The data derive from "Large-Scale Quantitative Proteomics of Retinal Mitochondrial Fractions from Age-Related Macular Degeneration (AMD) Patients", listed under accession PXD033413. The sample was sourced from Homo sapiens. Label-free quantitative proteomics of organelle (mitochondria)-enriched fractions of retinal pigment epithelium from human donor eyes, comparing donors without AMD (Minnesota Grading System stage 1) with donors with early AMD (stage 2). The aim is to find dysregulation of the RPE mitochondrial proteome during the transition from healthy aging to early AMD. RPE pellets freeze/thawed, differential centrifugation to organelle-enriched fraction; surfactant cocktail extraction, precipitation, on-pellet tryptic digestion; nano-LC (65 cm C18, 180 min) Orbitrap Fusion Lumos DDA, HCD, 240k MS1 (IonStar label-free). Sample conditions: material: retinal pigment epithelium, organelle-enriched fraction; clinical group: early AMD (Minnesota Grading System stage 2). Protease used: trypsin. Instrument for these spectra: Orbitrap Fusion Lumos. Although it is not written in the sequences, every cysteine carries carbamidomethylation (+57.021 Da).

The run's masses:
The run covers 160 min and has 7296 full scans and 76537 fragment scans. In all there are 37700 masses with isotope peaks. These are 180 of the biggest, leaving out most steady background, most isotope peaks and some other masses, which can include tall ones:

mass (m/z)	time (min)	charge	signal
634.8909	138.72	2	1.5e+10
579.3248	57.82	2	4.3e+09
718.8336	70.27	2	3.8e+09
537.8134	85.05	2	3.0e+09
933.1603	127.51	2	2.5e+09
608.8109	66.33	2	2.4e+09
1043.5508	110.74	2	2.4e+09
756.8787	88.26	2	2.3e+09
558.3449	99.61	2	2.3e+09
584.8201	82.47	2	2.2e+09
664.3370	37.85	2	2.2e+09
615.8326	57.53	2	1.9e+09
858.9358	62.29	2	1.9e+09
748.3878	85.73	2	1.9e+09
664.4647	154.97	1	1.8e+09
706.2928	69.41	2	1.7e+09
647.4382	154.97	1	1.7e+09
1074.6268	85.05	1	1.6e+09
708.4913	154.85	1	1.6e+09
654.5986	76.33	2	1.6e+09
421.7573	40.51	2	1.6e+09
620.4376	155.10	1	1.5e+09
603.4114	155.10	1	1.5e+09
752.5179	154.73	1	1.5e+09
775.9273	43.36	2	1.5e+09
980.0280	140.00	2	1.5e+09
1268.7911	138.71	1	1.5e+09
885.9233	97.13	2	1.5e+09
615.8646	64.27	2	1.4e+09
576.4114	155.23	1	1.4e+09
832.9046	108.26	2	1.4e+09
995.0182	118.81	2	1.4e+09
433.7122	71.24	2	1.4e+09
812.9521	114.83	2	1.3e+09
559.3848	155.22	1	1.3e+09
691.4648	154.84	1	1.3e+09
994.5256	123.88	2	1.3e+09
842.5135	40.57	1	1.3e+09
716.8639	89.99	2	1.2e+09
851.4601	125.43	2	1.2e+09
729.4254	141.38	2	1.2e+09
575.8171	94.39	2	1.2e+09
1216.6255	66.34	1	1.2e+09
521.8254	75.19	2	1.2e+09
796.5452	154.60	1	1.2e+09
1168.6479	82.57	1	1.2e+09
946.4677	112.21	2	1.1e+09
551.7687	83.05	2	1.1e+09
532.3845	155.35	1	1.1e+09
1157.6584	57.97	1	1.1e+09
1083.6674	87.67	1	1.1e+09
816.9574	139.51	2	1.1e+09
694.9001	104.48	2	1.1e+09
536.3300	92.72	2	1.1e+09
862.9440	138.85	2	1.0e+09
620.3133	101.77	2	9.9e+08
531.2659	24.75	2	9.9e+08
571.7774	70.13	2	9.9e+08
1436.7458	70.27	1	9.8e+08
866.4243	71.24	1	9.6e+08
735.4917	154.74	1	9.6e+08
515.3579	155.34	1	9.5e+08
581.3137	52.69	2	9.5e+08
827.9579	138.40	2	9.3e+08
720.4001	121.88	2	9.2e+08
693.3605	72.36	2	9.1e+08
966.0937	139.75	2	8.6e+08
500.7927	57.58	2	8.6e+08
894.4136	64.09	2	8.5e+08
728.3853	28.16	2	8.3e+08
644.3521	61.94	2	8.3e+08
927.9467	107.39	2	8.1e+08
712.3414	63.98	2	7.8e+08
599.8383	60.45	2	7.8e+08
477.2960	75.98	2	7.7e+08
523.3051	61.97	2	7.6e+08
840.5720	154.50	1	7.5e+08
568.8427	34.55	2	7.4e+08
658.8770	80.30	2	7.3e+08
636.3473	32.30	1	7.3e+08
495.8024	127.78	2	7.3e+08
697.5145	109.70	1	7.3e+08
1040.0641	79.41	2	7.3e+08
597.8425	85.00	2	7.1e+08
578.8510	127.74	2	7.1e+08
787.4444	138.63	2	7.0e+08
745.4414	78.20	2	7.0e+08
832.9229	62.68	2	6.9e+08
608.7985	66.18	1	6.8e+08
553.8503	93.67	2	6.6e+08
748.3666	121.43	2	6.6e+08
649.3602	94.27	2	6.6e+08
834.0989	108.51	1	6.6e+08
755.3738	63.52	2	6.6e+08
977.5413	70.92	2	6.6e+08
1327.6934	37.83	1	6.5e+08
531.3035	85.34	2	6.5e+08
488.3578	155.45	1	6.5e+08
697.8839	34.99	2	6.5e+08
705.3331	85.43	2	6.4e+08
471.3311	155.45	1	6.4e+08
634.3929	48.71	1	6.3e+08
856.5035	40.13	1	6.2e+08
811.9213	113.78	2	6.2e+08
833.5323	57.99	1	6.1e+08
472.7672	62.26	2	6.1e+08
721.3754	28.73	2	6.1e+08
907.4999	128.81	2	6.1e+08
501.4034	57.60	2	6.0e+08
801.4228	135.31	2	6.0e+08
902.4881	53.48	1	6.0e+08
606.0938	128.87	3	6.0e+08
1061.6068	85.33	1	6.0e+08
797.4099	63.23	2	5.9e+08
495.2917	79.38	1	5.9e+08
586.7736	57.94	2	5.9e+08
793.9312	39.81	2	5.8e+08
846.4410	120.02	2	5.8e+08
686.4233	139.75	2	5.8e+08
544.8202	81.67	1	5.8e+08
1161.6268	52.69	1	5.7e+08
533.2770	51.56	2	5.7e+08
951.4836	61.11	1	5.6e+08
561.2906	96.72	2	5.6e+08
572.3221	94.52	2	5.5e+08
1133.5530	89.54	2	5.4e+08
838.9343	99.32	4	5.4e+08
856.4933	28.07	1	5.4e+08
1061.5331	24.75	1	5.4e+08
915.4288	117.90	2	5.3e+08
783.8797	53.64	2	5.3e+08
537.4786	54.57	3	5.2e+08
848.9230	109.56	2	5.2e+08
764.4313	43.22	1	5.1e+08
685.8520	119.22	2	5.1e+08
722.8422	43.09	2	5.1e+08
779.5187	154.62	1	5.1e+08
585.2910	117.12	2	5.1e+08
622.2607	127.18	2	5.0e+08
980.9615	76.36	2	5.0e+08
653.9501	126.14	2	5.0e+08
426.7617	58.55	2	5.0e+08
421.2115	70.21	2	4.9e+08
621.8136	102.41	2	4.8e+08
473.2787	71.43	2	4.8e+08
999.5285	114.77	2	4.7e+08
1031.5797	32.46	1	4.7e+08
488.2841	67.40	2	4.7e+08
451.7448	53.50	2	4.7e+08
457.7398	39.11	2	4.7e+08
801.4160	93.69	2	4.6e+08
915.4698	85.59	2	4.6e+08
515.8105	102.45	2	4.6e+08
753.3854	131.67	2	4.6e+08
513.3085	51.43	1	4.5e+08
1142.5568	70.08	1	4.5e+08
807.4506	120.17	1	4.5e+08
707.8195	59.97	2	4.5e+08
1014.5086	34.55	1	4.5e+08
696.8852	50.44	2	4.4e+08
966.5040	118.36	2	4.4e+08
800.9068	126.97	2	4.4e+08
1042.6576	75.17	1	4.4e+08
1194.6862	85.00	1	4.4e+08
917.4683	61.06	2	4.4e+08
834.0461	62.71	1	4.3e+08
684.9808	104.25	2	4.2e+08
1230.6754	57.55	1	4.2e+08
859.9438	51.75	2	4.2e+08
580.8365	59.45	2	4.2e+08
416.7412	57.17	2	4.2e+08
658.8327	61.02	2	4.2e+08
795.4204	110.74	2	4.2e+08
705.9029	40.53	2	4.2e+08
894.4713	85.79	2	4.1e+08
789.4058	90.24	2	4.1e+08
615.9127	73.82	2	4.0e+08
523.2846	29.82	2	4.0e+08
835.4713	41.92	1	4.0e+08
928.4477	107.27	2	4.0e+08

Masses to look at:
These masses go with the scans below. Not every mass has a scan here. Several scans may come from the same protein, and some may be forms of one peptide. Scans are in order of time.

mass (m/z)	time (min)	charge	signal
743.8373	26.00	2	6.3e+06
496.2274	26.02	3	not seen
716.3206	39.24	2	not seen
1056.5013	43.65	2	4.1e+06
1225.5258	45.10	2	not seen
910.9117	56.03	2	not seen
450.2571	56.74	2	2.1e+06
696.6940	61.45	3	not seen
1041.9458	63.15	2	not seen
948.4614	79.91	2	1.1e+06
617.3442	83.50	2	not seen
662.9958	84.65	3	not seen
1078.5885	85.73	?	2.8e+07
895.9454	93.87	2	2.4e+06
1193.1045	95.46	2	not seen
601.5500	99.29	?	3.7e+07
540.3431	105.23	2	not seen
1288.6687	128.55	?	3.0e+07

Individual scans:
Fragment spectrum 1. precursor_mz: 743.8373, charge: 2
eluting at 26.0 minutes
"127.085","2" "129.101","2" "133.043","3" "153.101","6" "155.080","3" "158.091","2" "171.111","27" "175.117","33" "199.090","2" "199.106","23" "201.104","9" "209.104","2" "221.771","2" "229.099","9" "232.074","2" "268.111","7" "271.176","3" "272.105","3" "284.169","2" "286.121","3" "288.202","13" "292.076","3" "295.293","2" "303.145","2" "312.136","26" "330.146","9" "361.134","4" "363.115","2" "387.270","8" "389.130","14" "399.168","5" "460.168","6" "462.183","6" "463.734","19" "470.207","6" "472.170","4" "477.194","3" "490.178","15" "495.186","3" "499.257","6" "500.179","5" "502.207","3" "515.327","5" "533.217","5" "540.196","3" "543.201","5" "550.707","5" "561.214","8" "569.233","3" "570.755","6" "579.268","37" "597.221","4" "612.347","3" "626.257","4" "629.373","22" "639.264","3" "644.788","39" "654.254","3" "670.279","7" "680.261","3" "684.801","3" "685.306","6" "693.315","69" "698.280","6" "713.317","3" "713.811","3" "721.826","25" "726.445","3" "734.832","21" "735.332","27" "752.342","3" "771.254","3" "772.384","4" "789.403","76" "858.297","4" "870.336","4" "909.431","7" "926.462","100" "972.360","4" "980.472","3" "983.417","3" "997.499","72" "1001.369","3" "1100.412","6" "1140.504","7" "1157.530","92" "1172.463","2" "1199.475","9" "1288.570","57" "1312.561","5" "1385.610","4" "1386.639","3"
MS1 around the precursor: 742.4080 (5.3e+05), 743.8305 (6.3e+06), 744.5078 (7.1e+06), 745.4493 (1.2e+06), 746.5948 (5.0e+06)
Match: TPMCAHCNQVIR
Estimated confidence: secure, 99%
Next best: nothing close
Source protein: PDZ and LIM domain protein 5 (PDLIM5, Q96HC4)
Ions assigned: imm. C(cam) 133.043, y1-17 158.091, a2 171.111, y1 175.117, b2 199.106, internal PM-28 201.104, internal AH 209.104, internal PM 229.099, internal CA 232.074, y2-17 271.176, y2 288.202, internal MC 292.076, b3-18 312.136, b3 330.146, internal MCA 363.115, y3 387.270, internal PMC 389.130, internal PMCA 460.168, a4 462.183, y7^2+ 463.734, b4-18 472.170, b4 490.178, y8^2+ 499.257, internal CNQV 502.207, y4 515.327, a5 533.217, internal HCNQ 540.196, b5-18 543.201, b9^2+ 550.707, b5 561.214, y9-17^2+ 570.755, y9^2+ 579.268, y5-17 612.347, y5 629.373, y10^2+ 644.788, a6 670.279, b6-18 680.261, y11-17^2+ 684.801, y11^2+ 693.315, b6 698.280, precursor-18^2+ 734.832, precursor-17^2+ 735.332, y6-17 772.384, y6 789.403, b7 858.297, y7-17 909.431, y7 926.462, y8-17 980.472, y8 997.499, b9 1100.412, y9-17 1140.504, y9 1157.530, b10 1199.475, y10 1288.570, b11 1312.561, y11 1385.610

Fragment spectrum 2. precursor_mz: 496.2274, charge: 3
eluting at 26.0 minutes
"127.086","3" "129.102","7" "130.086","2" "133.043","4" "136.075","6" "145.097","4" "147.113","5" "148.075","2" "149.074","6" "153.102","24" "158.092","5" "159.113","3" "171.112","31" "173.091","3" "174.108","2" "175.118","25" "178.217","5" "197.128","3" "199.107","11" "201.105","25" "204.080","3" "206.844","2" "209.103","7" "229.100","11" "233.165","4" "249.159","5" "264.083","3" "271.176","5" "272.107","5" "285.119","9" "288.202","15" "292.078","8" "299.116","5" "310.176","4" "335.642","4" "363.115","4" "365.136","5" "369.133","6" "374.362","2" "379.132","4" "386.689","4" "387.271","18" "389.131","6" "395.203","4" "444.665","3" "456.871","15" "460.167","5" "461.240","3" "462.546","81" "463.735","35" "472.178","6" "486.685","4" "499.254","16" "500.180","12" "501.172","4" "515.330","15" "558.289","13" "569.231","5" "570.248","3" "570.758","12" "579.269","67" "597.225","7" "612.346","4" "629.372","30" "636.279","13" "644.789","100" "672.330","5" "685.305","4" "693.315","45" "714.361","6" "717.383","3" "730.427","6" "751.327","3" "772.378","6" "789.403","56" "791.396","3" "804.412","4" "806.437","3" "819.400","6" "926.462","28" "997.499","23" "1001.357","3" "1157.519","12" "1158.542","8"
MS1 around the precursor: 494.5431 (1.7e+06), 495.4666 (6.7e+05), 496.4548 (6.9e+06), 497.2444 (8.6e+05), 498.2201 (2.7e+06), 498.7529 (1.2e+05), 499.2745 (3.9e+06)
Same neutral mass as scan 1, in a different charge state and at about the same time. Recurring here: scan 1's y7, y7^2+, y8, y8^2+, y9, y9^2+, y10^2+ and y11^2+.
Match: TPMCAHCNQVIR
Estimated confidence: secure, 99%
Next best: nothing close
Source protein: PDZ and LIM domain protein 5 (PDLIM5, Q96HC4)
Ions assigned: imm. C(cam) 133.043, y1-17 158.092, a2 171.112, y1 175.118, b2 199.107, internal PM-28 201.105, internal AH 209.103, internal PM 229.100, internal MC-28 264.083, y2-17 271.176, y2 288.202, internal MC 292.078, internal MCA 363.115, internal CAH 369.133, y6-17^2+ 386.689, y3 387.271, internal PMC 389.131, y6^2+ 395.203, internal PMCA 460.167, y11^3+ 462.546, y7^2+ 463.735, y8^2+ 499.254, y4 515.330, y9-17^2+ 570.758, y9^2+ 579.269, internal PMCAH 597.225, y5-17 612.346, y5 629.372, y10-17^2+ 636.279, y10^2+ 644.789, y11^2+ 693.315, y6-17 772.378, y6 789.403, y7 926.462, y8 997.499, y9 1157.519

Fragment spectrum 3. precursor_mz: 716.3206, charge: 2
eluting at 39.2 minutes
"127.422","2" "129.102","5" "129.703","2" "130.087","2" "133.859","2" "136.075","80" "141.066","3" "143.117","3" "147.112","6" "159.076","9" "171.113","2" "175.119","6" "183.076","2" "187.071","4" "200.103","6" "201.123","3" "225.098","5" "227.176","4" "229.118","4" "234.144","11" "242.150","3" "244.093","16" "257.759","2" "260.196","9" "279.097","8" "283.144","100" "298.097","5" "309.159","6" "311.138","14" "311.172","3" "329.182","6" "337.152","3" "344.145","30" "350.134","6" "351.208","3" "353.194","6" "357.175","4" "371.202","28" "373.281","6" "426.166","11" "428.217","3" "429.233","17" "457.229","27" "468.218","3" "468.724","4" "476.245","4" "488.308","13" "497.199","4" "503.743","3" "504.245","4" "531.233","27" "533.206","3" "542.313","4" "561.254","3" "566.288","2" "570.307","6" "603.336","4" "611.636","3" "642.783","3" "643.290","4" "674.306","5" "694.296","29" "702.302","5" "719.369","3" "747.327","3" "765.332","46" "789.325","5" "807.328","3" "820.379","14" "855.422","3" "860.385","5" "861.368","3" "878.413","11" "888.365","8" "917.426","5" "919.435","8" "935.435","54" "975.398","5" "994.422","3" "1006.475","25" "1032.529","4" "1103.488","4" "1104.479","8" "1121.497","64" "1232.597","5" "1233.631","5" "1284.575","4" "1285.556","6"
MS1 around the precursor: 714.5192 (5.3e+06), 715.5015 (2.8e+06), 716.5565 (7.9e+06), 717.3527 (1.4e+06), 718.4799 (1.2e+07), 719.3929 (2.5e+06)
Match: FYN[Deamidated]AGLAYCHSK
Estimated confidence: secure, 99%
Next best: nothing close
Source protein: Retinol dehydrogenase 11 (RDH11, Q8TC12)
Ions assigned: y1-18 129.102, y1-17 130.087, imm. Y 136.075, internal GL-28 143.117, y1 147.112, internal N[Deamidated]A-28 159.076, internal GL 171.113, internal N[Deamidated]A 187.071, internal HS 225.098, y2 234.144, internal AGL 242.150, internal N[Deamidated]AG 244.093, internal YN[Deamidated] 279.097, a2 283.144, internal CH 298.097, b2 311.138, internal YN[Deamidated]A 350.134, y3-18 353.194, internal N[Deamidated]AGL 357.175, y3 371.202, b3 426.166, y8^2+ 468.218, b4 497.199, y9^2+ 503.743, y9^2+ iso1 504.245, y4 531.233, y10^2+ 561.254, y11^2+ 642.783, y11^2+ iso1 643.290, y5 694.296, y6-18 747.327, y6 765.332, y7 878.413, y8-18 917.426, y8 935.435, y9 1006.475, y10-18 1103.488, y10-17 1104.479, y10 1121.497, y11 1284.575

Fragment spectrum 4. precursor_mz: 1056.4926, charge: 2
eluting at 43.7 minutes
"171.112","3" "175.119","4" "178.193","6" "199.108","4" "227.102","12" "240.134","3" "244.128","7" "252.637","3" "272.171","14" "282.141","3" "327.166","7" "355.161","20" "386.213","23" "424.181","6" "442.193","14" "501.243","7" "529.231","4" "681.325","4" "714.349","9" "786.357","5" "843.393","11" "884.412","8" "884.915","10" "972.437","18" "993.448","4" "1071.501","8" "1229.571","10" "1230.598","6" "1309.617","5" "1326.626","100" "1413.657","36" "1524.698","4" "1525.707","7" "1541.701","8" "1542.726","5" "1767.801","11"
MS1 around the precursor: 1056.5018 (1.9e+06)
Match: GLSSPEQSPGTVEENVDNPR
Estimated confidence: secure, 99%
Next best: nothing close
Source protein: Ras-specific guanine nucleotide-releasing factor 2 (RASGRF2, O14827)
Ions assigned: b2 171.112, y1 175.119, internal PE-28 199.108, internal PE 227.102, b3-18 240.134, y2 272.171, b4-18 327.166, internal PEQ 355.161, y3 386.213, internal SPEQ 442.193, y4 501.243, b7-18 681.325, y6 714.349, b8 786.357, y7 843.393, y16^2+ 884.412, y16^2+ iso1 884.915, y8 972.437, y9 1071.501, y11 1229.571, y12 1326.626, y13 1413.657, y14-17 1524.698, y14-17 iso1 1525.707, y14 1541.701, y16 1767.801

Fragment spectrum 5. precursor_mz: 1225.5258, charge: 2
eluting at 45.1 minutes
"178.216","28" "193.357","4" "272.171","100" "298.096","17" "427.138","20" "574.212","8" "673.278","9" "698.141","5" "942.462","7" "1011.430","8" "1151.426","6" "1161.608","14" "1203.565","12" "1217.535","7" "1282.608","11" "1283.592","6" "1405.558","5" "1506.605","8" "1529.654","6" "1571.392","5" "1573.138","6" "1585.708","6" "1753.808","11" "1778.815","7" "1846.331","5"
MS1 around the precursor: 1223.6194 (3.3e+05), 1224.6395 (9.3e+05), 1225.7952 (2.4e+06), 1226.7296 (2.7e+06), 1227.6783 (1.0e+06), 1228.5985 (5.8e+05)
Match: CHEFVTFSCPGADKGPASDDPR
Estimated confidence: probable, 90%
Next best: nothing close
Source protein: Protein kinase C beta type (PRKCB, P05771)
Ions assigned: y2 272.171, b2 298.096, b3 427.138, b4 574.212, b5 673.278, y9 942.462, y13 1282.608, y15 1529.654

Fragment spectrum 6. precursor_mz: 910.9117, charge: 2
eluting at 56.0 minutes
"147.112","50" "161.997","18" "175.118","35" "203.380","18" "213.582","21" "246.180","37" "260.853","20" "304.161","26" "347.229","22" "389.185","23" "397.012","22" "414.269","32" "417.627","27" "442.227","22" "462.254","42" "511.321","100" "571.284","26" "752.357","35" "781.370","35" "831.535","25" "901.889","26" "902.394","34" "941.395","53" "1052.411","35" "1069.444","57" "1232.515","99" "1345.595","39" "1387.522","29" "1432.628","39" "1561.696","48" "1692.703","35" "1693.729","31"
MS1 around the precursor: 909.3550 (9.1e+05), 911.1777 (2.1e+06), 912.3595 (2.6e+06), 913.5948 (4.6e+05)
Match: KMESLYQCGFDDTVK
Estimated confidence: secure, 99%
Next best: nothing close
Source protein: Patatin-like phospholipase domain-containing protein 4 (PNPLA4, P41247)
Ions assigned: y1 147.112, y2 246.180, y3 347.229, b3 389.185, y4 462.254, b5-18 571.284, b6 752.357, y7 781.370, precursor-18^2+ 901.889, precursor-17^2+ 902.394, y8 941.395, y9-17 1052.411, y9 1069.444, y10 1232.515, y11 1345.595, y12 1432.628, y13 1561.696, y14 1692.703

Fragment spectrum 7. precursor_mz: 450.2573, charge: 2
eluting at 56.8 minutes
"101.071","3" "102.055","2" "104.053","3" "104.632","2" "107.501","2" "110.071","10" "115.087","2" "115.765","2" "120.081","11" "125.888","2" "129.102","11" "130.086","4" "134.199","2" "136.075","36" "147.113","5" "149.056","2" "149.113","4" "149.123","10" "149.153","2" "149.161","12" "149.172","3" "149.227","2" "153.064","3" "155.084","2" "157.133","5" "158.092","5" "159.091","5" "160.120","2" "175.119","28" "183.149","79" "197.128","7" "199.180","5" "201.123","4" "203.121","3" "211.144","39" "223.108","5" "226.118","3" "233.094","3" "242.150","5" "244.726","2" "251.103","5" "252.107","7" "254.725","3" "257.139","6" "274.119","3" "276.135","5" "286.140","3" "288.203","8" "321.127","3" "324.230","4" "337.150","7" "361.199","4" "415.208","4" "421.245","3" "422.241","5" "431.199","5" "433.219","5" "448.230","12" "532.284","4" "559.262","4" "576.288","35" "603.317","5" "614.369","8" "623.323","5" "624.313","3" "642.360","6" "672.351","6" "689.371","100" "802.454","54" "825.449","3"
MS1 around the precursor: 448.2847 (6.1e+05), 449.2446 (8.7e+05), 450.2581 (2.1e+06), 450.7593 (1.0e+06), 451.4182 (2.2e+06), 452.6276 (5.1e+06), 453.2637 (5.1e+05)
Match: PLLQSWR
Estimated confidence: secure, 99%
Next best: nothing close
Source protein: Peroxisomal acyl-coenzyme A oxidase 2 (ACOX2, Q99424)
Ions assigned: imm. Q 101.071, y1-17 158.092, imm. W 159.091, y1 175.119, a2 183.149, b2 211.144, internal LQ 242.150, internal SW 274.119, b3 324.230, y2 361.199, y3-17 431.199, y3 448.230, y4-17 559.262, y4 576.288, y5-17 672.351, y5 689.371, y6 802.454

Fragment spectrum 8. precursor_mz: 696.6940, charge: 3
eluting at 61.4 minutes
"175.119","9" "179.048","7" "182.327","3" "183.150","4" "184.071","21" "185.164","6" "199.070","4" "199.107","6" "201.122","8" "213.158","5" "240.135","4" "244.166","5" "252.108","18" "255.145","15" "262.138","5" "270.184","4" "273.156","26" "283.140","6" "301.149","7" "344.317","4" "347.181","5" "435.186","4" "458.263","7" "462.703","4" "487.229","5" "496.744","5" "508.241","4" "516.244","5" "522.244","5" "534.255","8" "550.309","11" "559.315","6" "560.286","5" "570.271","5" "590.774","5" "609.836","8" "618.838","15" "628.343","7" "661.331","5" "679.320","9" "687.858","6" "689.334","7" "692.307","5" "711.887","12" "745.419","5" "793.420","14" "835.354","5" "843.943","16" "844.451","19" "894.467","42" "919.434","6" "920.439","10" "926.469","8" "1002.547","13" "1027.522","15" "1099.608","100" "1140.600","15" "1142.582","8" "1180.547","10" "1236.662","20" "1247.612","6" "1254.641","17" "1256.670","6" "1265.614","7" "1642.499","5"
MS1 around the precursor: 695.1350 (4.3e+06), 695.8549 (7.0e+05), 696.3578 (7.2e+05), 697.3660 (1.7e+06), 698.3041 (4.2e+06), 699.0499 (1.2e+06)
Match: GSGVTTYSVHPGTVQSE[Methyl]LVR
Estimated confidence: outside chance, 35%
Next best: nothing close
Source protein: Retinol dehydrogenase 11 (RDH11, Q8TC12), if the peptide is right
Ions assigned: y1 175.119, b3-18 184.071, internal LV-28 185.164, internal VT 201.122, internal LV 213.158, a4 273.156, b4-18 283.140, b4 301.149, internal YSVH 487.229, y10^2+ 550.309, y11-18^2+ 609.836, y11^2+ 618.838, y13^2+ 711.887, y6 745.419, y14^2+ 793.420, y15^2+ 843.943, y15^2+ iso1 844.451, y16^2+ 894.467, y9 1002.547, y10 1099.608, y11 1236.662

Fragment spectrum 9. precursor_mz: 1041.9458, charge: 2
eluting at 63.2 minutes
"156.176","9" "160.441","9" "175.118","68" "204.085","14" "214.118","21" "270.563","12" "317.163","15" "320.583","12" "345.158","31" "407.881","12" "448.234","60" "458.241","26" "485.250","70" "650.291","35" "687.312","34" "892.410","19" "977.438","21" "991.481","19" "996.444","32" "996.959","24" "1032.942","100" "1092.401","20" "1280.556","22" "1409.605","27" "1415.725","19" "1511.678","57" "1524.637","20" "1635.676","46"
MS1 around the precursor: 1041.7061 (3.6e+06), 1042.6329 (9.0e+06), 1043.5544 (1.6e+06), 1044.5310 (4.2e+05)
Match: ELCRDECEVLESDLCR
Estimated confidence: secure, 99%
Next best: nothing close
Source protein: Tyrosine-protein kinase transmembrane receptor ROR2 (ROR2, Q01974)
Ions assigned: y1 175.118, y3 448.234, y5 650.291, y7 892.410, y15^2+ 977.438, y8 991.481, precursor-18^2+ 1032.942, b8 1092.401, y10 1280.556, y11 1409.605, y12 1524.637, b13 1635.676

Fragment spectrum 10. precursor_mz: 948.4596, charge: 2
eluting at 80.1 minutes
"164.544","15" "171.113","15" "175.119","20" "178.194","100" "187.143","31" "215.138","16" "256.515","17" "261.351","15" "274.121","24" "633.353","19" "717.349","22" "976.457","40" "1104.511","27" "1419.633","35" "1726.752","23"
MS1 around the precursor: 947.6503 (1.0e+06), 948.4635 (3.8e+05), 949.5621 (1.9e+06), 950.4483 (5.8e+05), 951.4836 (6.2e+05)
Match: TIYVDSLQMQGEIENR
Estimated confidence: probable, 90%
Next best: nothing close
Source protein: Tyrosine-protein kinase transmembrane receptor ROR2 (ROR2, Q01974)
Ions assigned: y1 175.119, a2 187.143, b2 215.138, y6 717.349, y8 976.457, y9 1104.511, y12 1419.633

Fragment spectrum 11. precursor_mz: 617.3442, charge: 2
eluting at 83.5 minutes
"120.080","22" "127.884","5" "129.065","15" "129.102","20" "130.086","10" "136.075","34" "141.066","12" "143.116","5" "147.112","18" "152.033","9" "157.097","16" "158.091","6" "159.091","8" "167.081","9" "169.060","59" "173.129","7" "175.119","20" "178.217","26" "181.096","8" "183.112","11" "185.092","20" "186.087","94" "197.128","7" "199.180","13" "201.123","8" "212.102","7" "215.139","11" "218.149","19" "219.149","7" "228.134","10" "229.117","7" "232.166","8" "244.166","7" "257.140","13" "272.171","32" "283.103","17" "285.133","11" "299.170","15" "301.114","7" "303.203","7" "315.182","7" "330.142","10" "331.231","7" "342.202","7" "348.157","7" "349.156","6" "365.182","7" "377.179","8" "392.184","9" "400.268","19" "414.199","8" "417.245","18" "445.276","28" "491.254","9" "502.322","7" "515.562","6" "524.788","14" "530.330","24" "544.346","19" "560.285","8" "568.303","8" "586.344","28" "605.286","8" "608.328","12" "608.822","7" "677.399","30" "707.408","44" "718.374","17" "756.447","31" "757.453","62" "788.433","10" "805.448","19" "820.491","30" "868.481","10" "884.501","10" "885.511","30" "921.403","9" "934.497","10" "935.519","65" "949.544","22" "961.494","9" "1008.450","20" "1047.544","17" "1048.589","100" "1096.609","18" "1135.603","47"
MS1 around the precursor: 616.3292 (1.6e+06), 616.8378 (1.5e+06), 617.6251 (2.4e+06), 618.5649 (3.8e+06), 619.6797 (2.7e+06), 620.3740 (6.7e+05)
Match: GQLDLYVNIAK
Estimated confidence: secure, 99%
Next best: nothing close
Source protein: Patatin-like phospholipase domain-containing protein 4 (PNPLA4, P41247)
Ions assigned: y1-18 129.102, y1-17 130.086, imm. Y 136.075, y1 147.112, a2 158.091, b2-17 169.060, b2 186.087, y2-17 201.123, y2 218.149, b3 299.170, y3 331.231, internal LDL 342.202, internal YVN 377.179, internal DLY 392.184, b4 414.199, y4 445.276, y5 544.346, y6 707.408, y7 820.491, y8 935.519

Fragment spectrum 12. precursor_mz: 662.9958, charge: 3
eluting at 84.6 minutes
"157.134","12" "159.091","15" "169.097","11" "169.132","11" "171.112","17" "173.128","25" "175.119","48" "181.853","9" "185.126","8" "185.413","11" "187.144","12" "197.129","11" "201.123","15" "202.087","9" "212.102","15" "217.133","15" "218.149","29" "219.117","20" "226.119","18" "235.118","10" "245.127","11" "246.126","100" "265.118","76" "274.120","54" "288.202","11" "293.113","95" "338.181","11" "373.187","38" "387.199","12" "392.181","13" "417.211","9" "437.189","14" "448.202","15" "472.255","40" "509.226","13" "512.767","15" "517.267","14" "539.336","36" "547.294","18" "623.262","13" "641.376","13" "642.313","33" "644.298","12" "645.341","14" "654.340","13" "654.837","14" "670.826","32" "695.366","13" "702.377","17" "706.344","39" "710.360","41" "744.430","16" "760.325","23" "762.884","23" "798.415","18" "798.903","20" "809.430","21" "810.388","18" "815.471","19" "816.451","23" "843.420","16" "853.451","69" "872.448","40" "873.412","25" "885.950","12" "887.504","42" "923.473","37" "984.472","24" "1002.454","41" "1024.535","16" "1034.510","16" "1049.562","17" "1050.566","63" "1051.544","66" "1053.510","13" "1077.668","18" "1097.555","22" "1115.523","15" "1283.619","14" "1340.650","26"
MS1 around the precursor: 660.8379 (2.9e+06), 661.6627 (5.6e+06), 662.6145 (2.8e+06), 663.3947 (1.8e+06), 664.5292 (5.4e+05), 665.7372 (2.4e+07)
Match: YEVALAGPALELHNCMAK
Estimated confidence: secure, 99%
Next best: nothing close
Source protein: BRISC and BRCA1-A complex member 1 (BABAM1, Q9NWV8)
Ions assigned: y2-17 201.123, y2 218.149, internal AGP 226.119, a2 265.118, b2 293.113, b3 392.181, y4 509.226, y5 623.262, y11^2+ 642.313, y12^2+ 670.826, y13^2+ 706.344, y6 760.325, y14^2+ 762.884, y15^2+ 798.415, b9 872.448, y7 873.412, y8 1002.454, y9 1115.523, y11 1283.619, y12 1340.650

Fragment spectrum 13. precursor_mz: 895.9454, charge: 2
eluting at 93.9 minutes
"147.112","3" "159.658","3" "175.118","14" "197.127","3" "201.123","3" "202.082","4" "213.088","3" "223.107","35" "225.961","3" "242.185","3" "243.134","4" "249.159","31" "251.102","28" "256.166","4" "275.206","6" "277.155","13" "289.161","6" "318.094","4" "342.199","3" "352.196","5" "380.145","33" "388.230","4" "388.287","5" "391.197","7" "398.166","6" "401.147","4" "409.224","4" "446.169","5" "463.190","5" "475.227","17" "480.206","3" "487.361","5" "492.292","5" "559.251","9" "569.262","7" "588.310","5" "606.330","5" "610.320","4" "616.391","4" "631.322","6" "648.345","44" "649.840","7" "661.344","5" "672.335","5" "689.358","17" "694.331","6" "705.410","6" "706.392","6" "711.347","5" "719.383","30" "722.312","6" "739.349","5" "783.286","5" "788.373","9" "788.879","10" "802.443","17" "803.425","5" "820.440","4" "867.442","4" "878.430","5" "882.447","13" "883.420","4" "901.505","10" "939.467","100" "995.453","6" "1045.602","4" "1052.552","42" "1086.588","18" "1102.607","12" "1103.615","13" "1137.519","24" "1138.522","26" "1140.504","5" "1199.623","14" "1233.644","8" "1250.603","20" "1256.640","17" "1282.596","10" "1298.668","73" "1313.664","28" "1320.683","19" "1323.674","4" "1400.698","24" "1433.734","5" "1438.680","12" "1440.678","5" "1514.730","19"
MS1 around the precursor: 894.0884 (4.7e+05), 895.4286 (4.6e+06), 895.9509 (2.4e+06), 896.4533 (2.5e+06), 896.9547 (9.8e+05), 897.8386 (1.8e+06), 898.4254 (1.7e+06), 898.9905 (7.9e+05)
Match: YLNSGGFIGYAPYVNR
Estimated confidence: secure, 99%
Next best: nothing close
Source protein: Procollagen-lysine,2-oxoglutarate 5-dioxygenase 2 (PLOD2, O00469)
Ions assigned: y1 175.118, internal SGG 202.082, a2 249.159, b2 277.155, y2 289.161, y3 388.230, b3 391.197, y5-17 631.322, y5 648.345, y6 719.383, b7-17 722.312, y7 882.447, y8 939.467, y9 1052.552, y10 1199.623, y11 1256.640, y12 1313.664, y13 1400.698, y14 1514.730

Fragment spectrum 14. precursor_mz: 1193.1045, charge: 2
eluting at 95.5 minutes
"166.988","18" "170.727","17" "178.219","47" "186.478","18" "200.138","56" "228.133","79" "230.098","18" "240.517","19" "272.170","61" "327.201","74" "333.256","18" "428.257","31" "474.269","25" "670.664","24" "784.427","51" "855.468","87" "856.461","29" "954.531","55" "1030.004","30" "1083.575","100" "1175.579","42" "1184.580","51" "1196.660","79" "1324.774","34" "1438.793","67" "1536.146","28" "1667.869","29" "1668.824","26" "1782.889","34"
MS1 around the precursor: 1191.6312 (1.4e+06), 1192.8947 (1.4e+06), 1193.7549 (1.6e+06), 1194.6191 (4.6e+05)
Match: NLVFEDNDNKLEVAELNGVPR
Estimated confidence: secure, 99%
Next best: nothing close
Source protein: Plakophilin-2 (PKP2, Q99959)
Ions assigned: a2 200.138, b2 228.133, y2 272.170, b3 327.201, y4 428.257, b4 474.269, y7 784.427, y8 855.468, y9 954.531, y18^2+ 1030.004, y10 1083.575, precursor-17^2+ 1184.580, y11 1196.660, y13 1438.793, y15 1667.869, y16 1782.889

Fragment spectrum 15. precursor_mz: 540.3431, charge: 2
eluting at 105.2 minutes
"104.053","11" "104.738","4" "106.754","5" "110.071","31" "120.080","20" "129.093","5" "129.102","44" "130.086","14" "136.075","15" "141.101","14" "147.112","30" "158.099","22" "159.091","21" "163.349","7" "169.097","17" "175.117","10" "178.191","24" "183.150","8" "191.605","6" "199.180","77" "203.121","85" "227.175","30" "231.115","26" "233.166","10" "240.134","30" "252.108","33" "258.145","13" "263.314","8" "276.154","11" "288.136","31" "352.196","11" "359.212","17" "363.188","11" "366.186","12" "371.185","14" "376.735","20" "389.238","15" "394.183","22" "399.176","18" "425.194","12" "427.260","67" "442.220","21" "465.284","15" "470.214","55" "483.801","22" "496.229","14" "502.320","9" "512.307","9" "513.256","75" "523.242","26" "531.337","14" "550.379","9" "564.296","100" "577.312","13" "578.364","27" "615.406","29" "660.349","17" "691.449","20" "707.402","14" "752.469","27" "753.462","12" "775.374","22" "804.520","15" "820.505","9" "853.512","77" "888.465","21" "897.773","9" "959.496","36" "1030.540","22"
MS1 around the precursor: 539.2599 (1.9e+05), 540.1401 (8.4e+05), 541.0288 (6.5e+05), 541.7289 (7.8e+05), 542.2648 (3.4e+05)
Match: LLTHLLLEK
Estimated confidence: secure, 99%
Next best: nothing close
Source protein: Retinol dehydrogenase 11 (RDH11, Q8TC12)
Ions assigned: imm. H 110.071, y1-18 129.102, y1-17 130.086, y1 147.112, a2 199.180, b2 227.175, y2-18 258.145, y2 276.154, internal LTH 352.196, y6^2+ 376.735, y3 389.238, y7^2+ 427.260, b4 465.284, y8^2+ 483.801, y4 502.320, precursor-18^2+ 531.337, b5 578.364, y5 615.406, b6 691.449, y6 752.469, y7 853.512

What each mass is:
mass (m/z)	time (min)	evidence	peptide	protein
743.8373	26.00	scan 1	TPMCAHCNQVIR	PDLIM5
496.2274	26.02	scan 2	TPMCAHCNQVIR	PDLIM5
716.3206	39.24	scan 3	FYN[Deamidated]AGLAYCHSK	RDH11
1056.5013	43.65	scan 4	GLSSPEQSPGTVEENVDNPR	RASGRF2
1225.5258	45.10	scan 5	CHEFVTFSCPGADKGPASDDPR	PRKCB
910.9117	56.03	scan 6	KMESLYQCGFDDTVK	PNPLA4
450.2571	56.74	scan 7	PLLQSWR	ACOX2
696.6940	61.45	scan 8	GSGVTTYSVHPGTVQSE[Methyl]LVR (only a guess)	RDH11, if the peptide is right
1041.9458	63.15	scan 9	ELCRDECEVLESDLCR	ROR2
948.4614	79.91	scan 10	TIYVDSLQMQGEIENR	ROR2
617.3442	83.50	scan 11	GQLDLYVNIAK	PNPLA4
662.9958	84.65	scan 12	YEVALAGPALELHNCMAK	BABAM1
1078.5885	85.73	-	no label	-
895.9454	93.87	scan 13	YLNSGGFIGYAPYVNR	PLOD2
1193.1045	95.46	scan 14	NLVFEDNDNKLEVAELNGVPR	PKP2
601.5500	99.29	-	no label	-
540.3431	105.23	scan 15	LLTHLLLEK	RDH11
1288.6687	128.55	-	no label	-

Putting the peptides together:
- Scans 3 and 15: 2 peptides of Retinol dehydrogenase 11 (RDH11, Q8TC12). These scans cover residues 155-163 and 195-206 of its 318 residues. Scan 8 may belong here too.
- Scans 6 and 11: 2 peptides of Patatin-like phospholipase domain-containing protein 4 (PNPLA4, P41247). These scans cover residues 196-206 and 230-244 of its 253 residues.
- Scans 9 and 10: 2 peptides of Tyrosine-protein kinase transmembrane receptor ROR2 (ROR2, Q01974). These scans cover residues 190-205 and 250-265 of its 943 residues.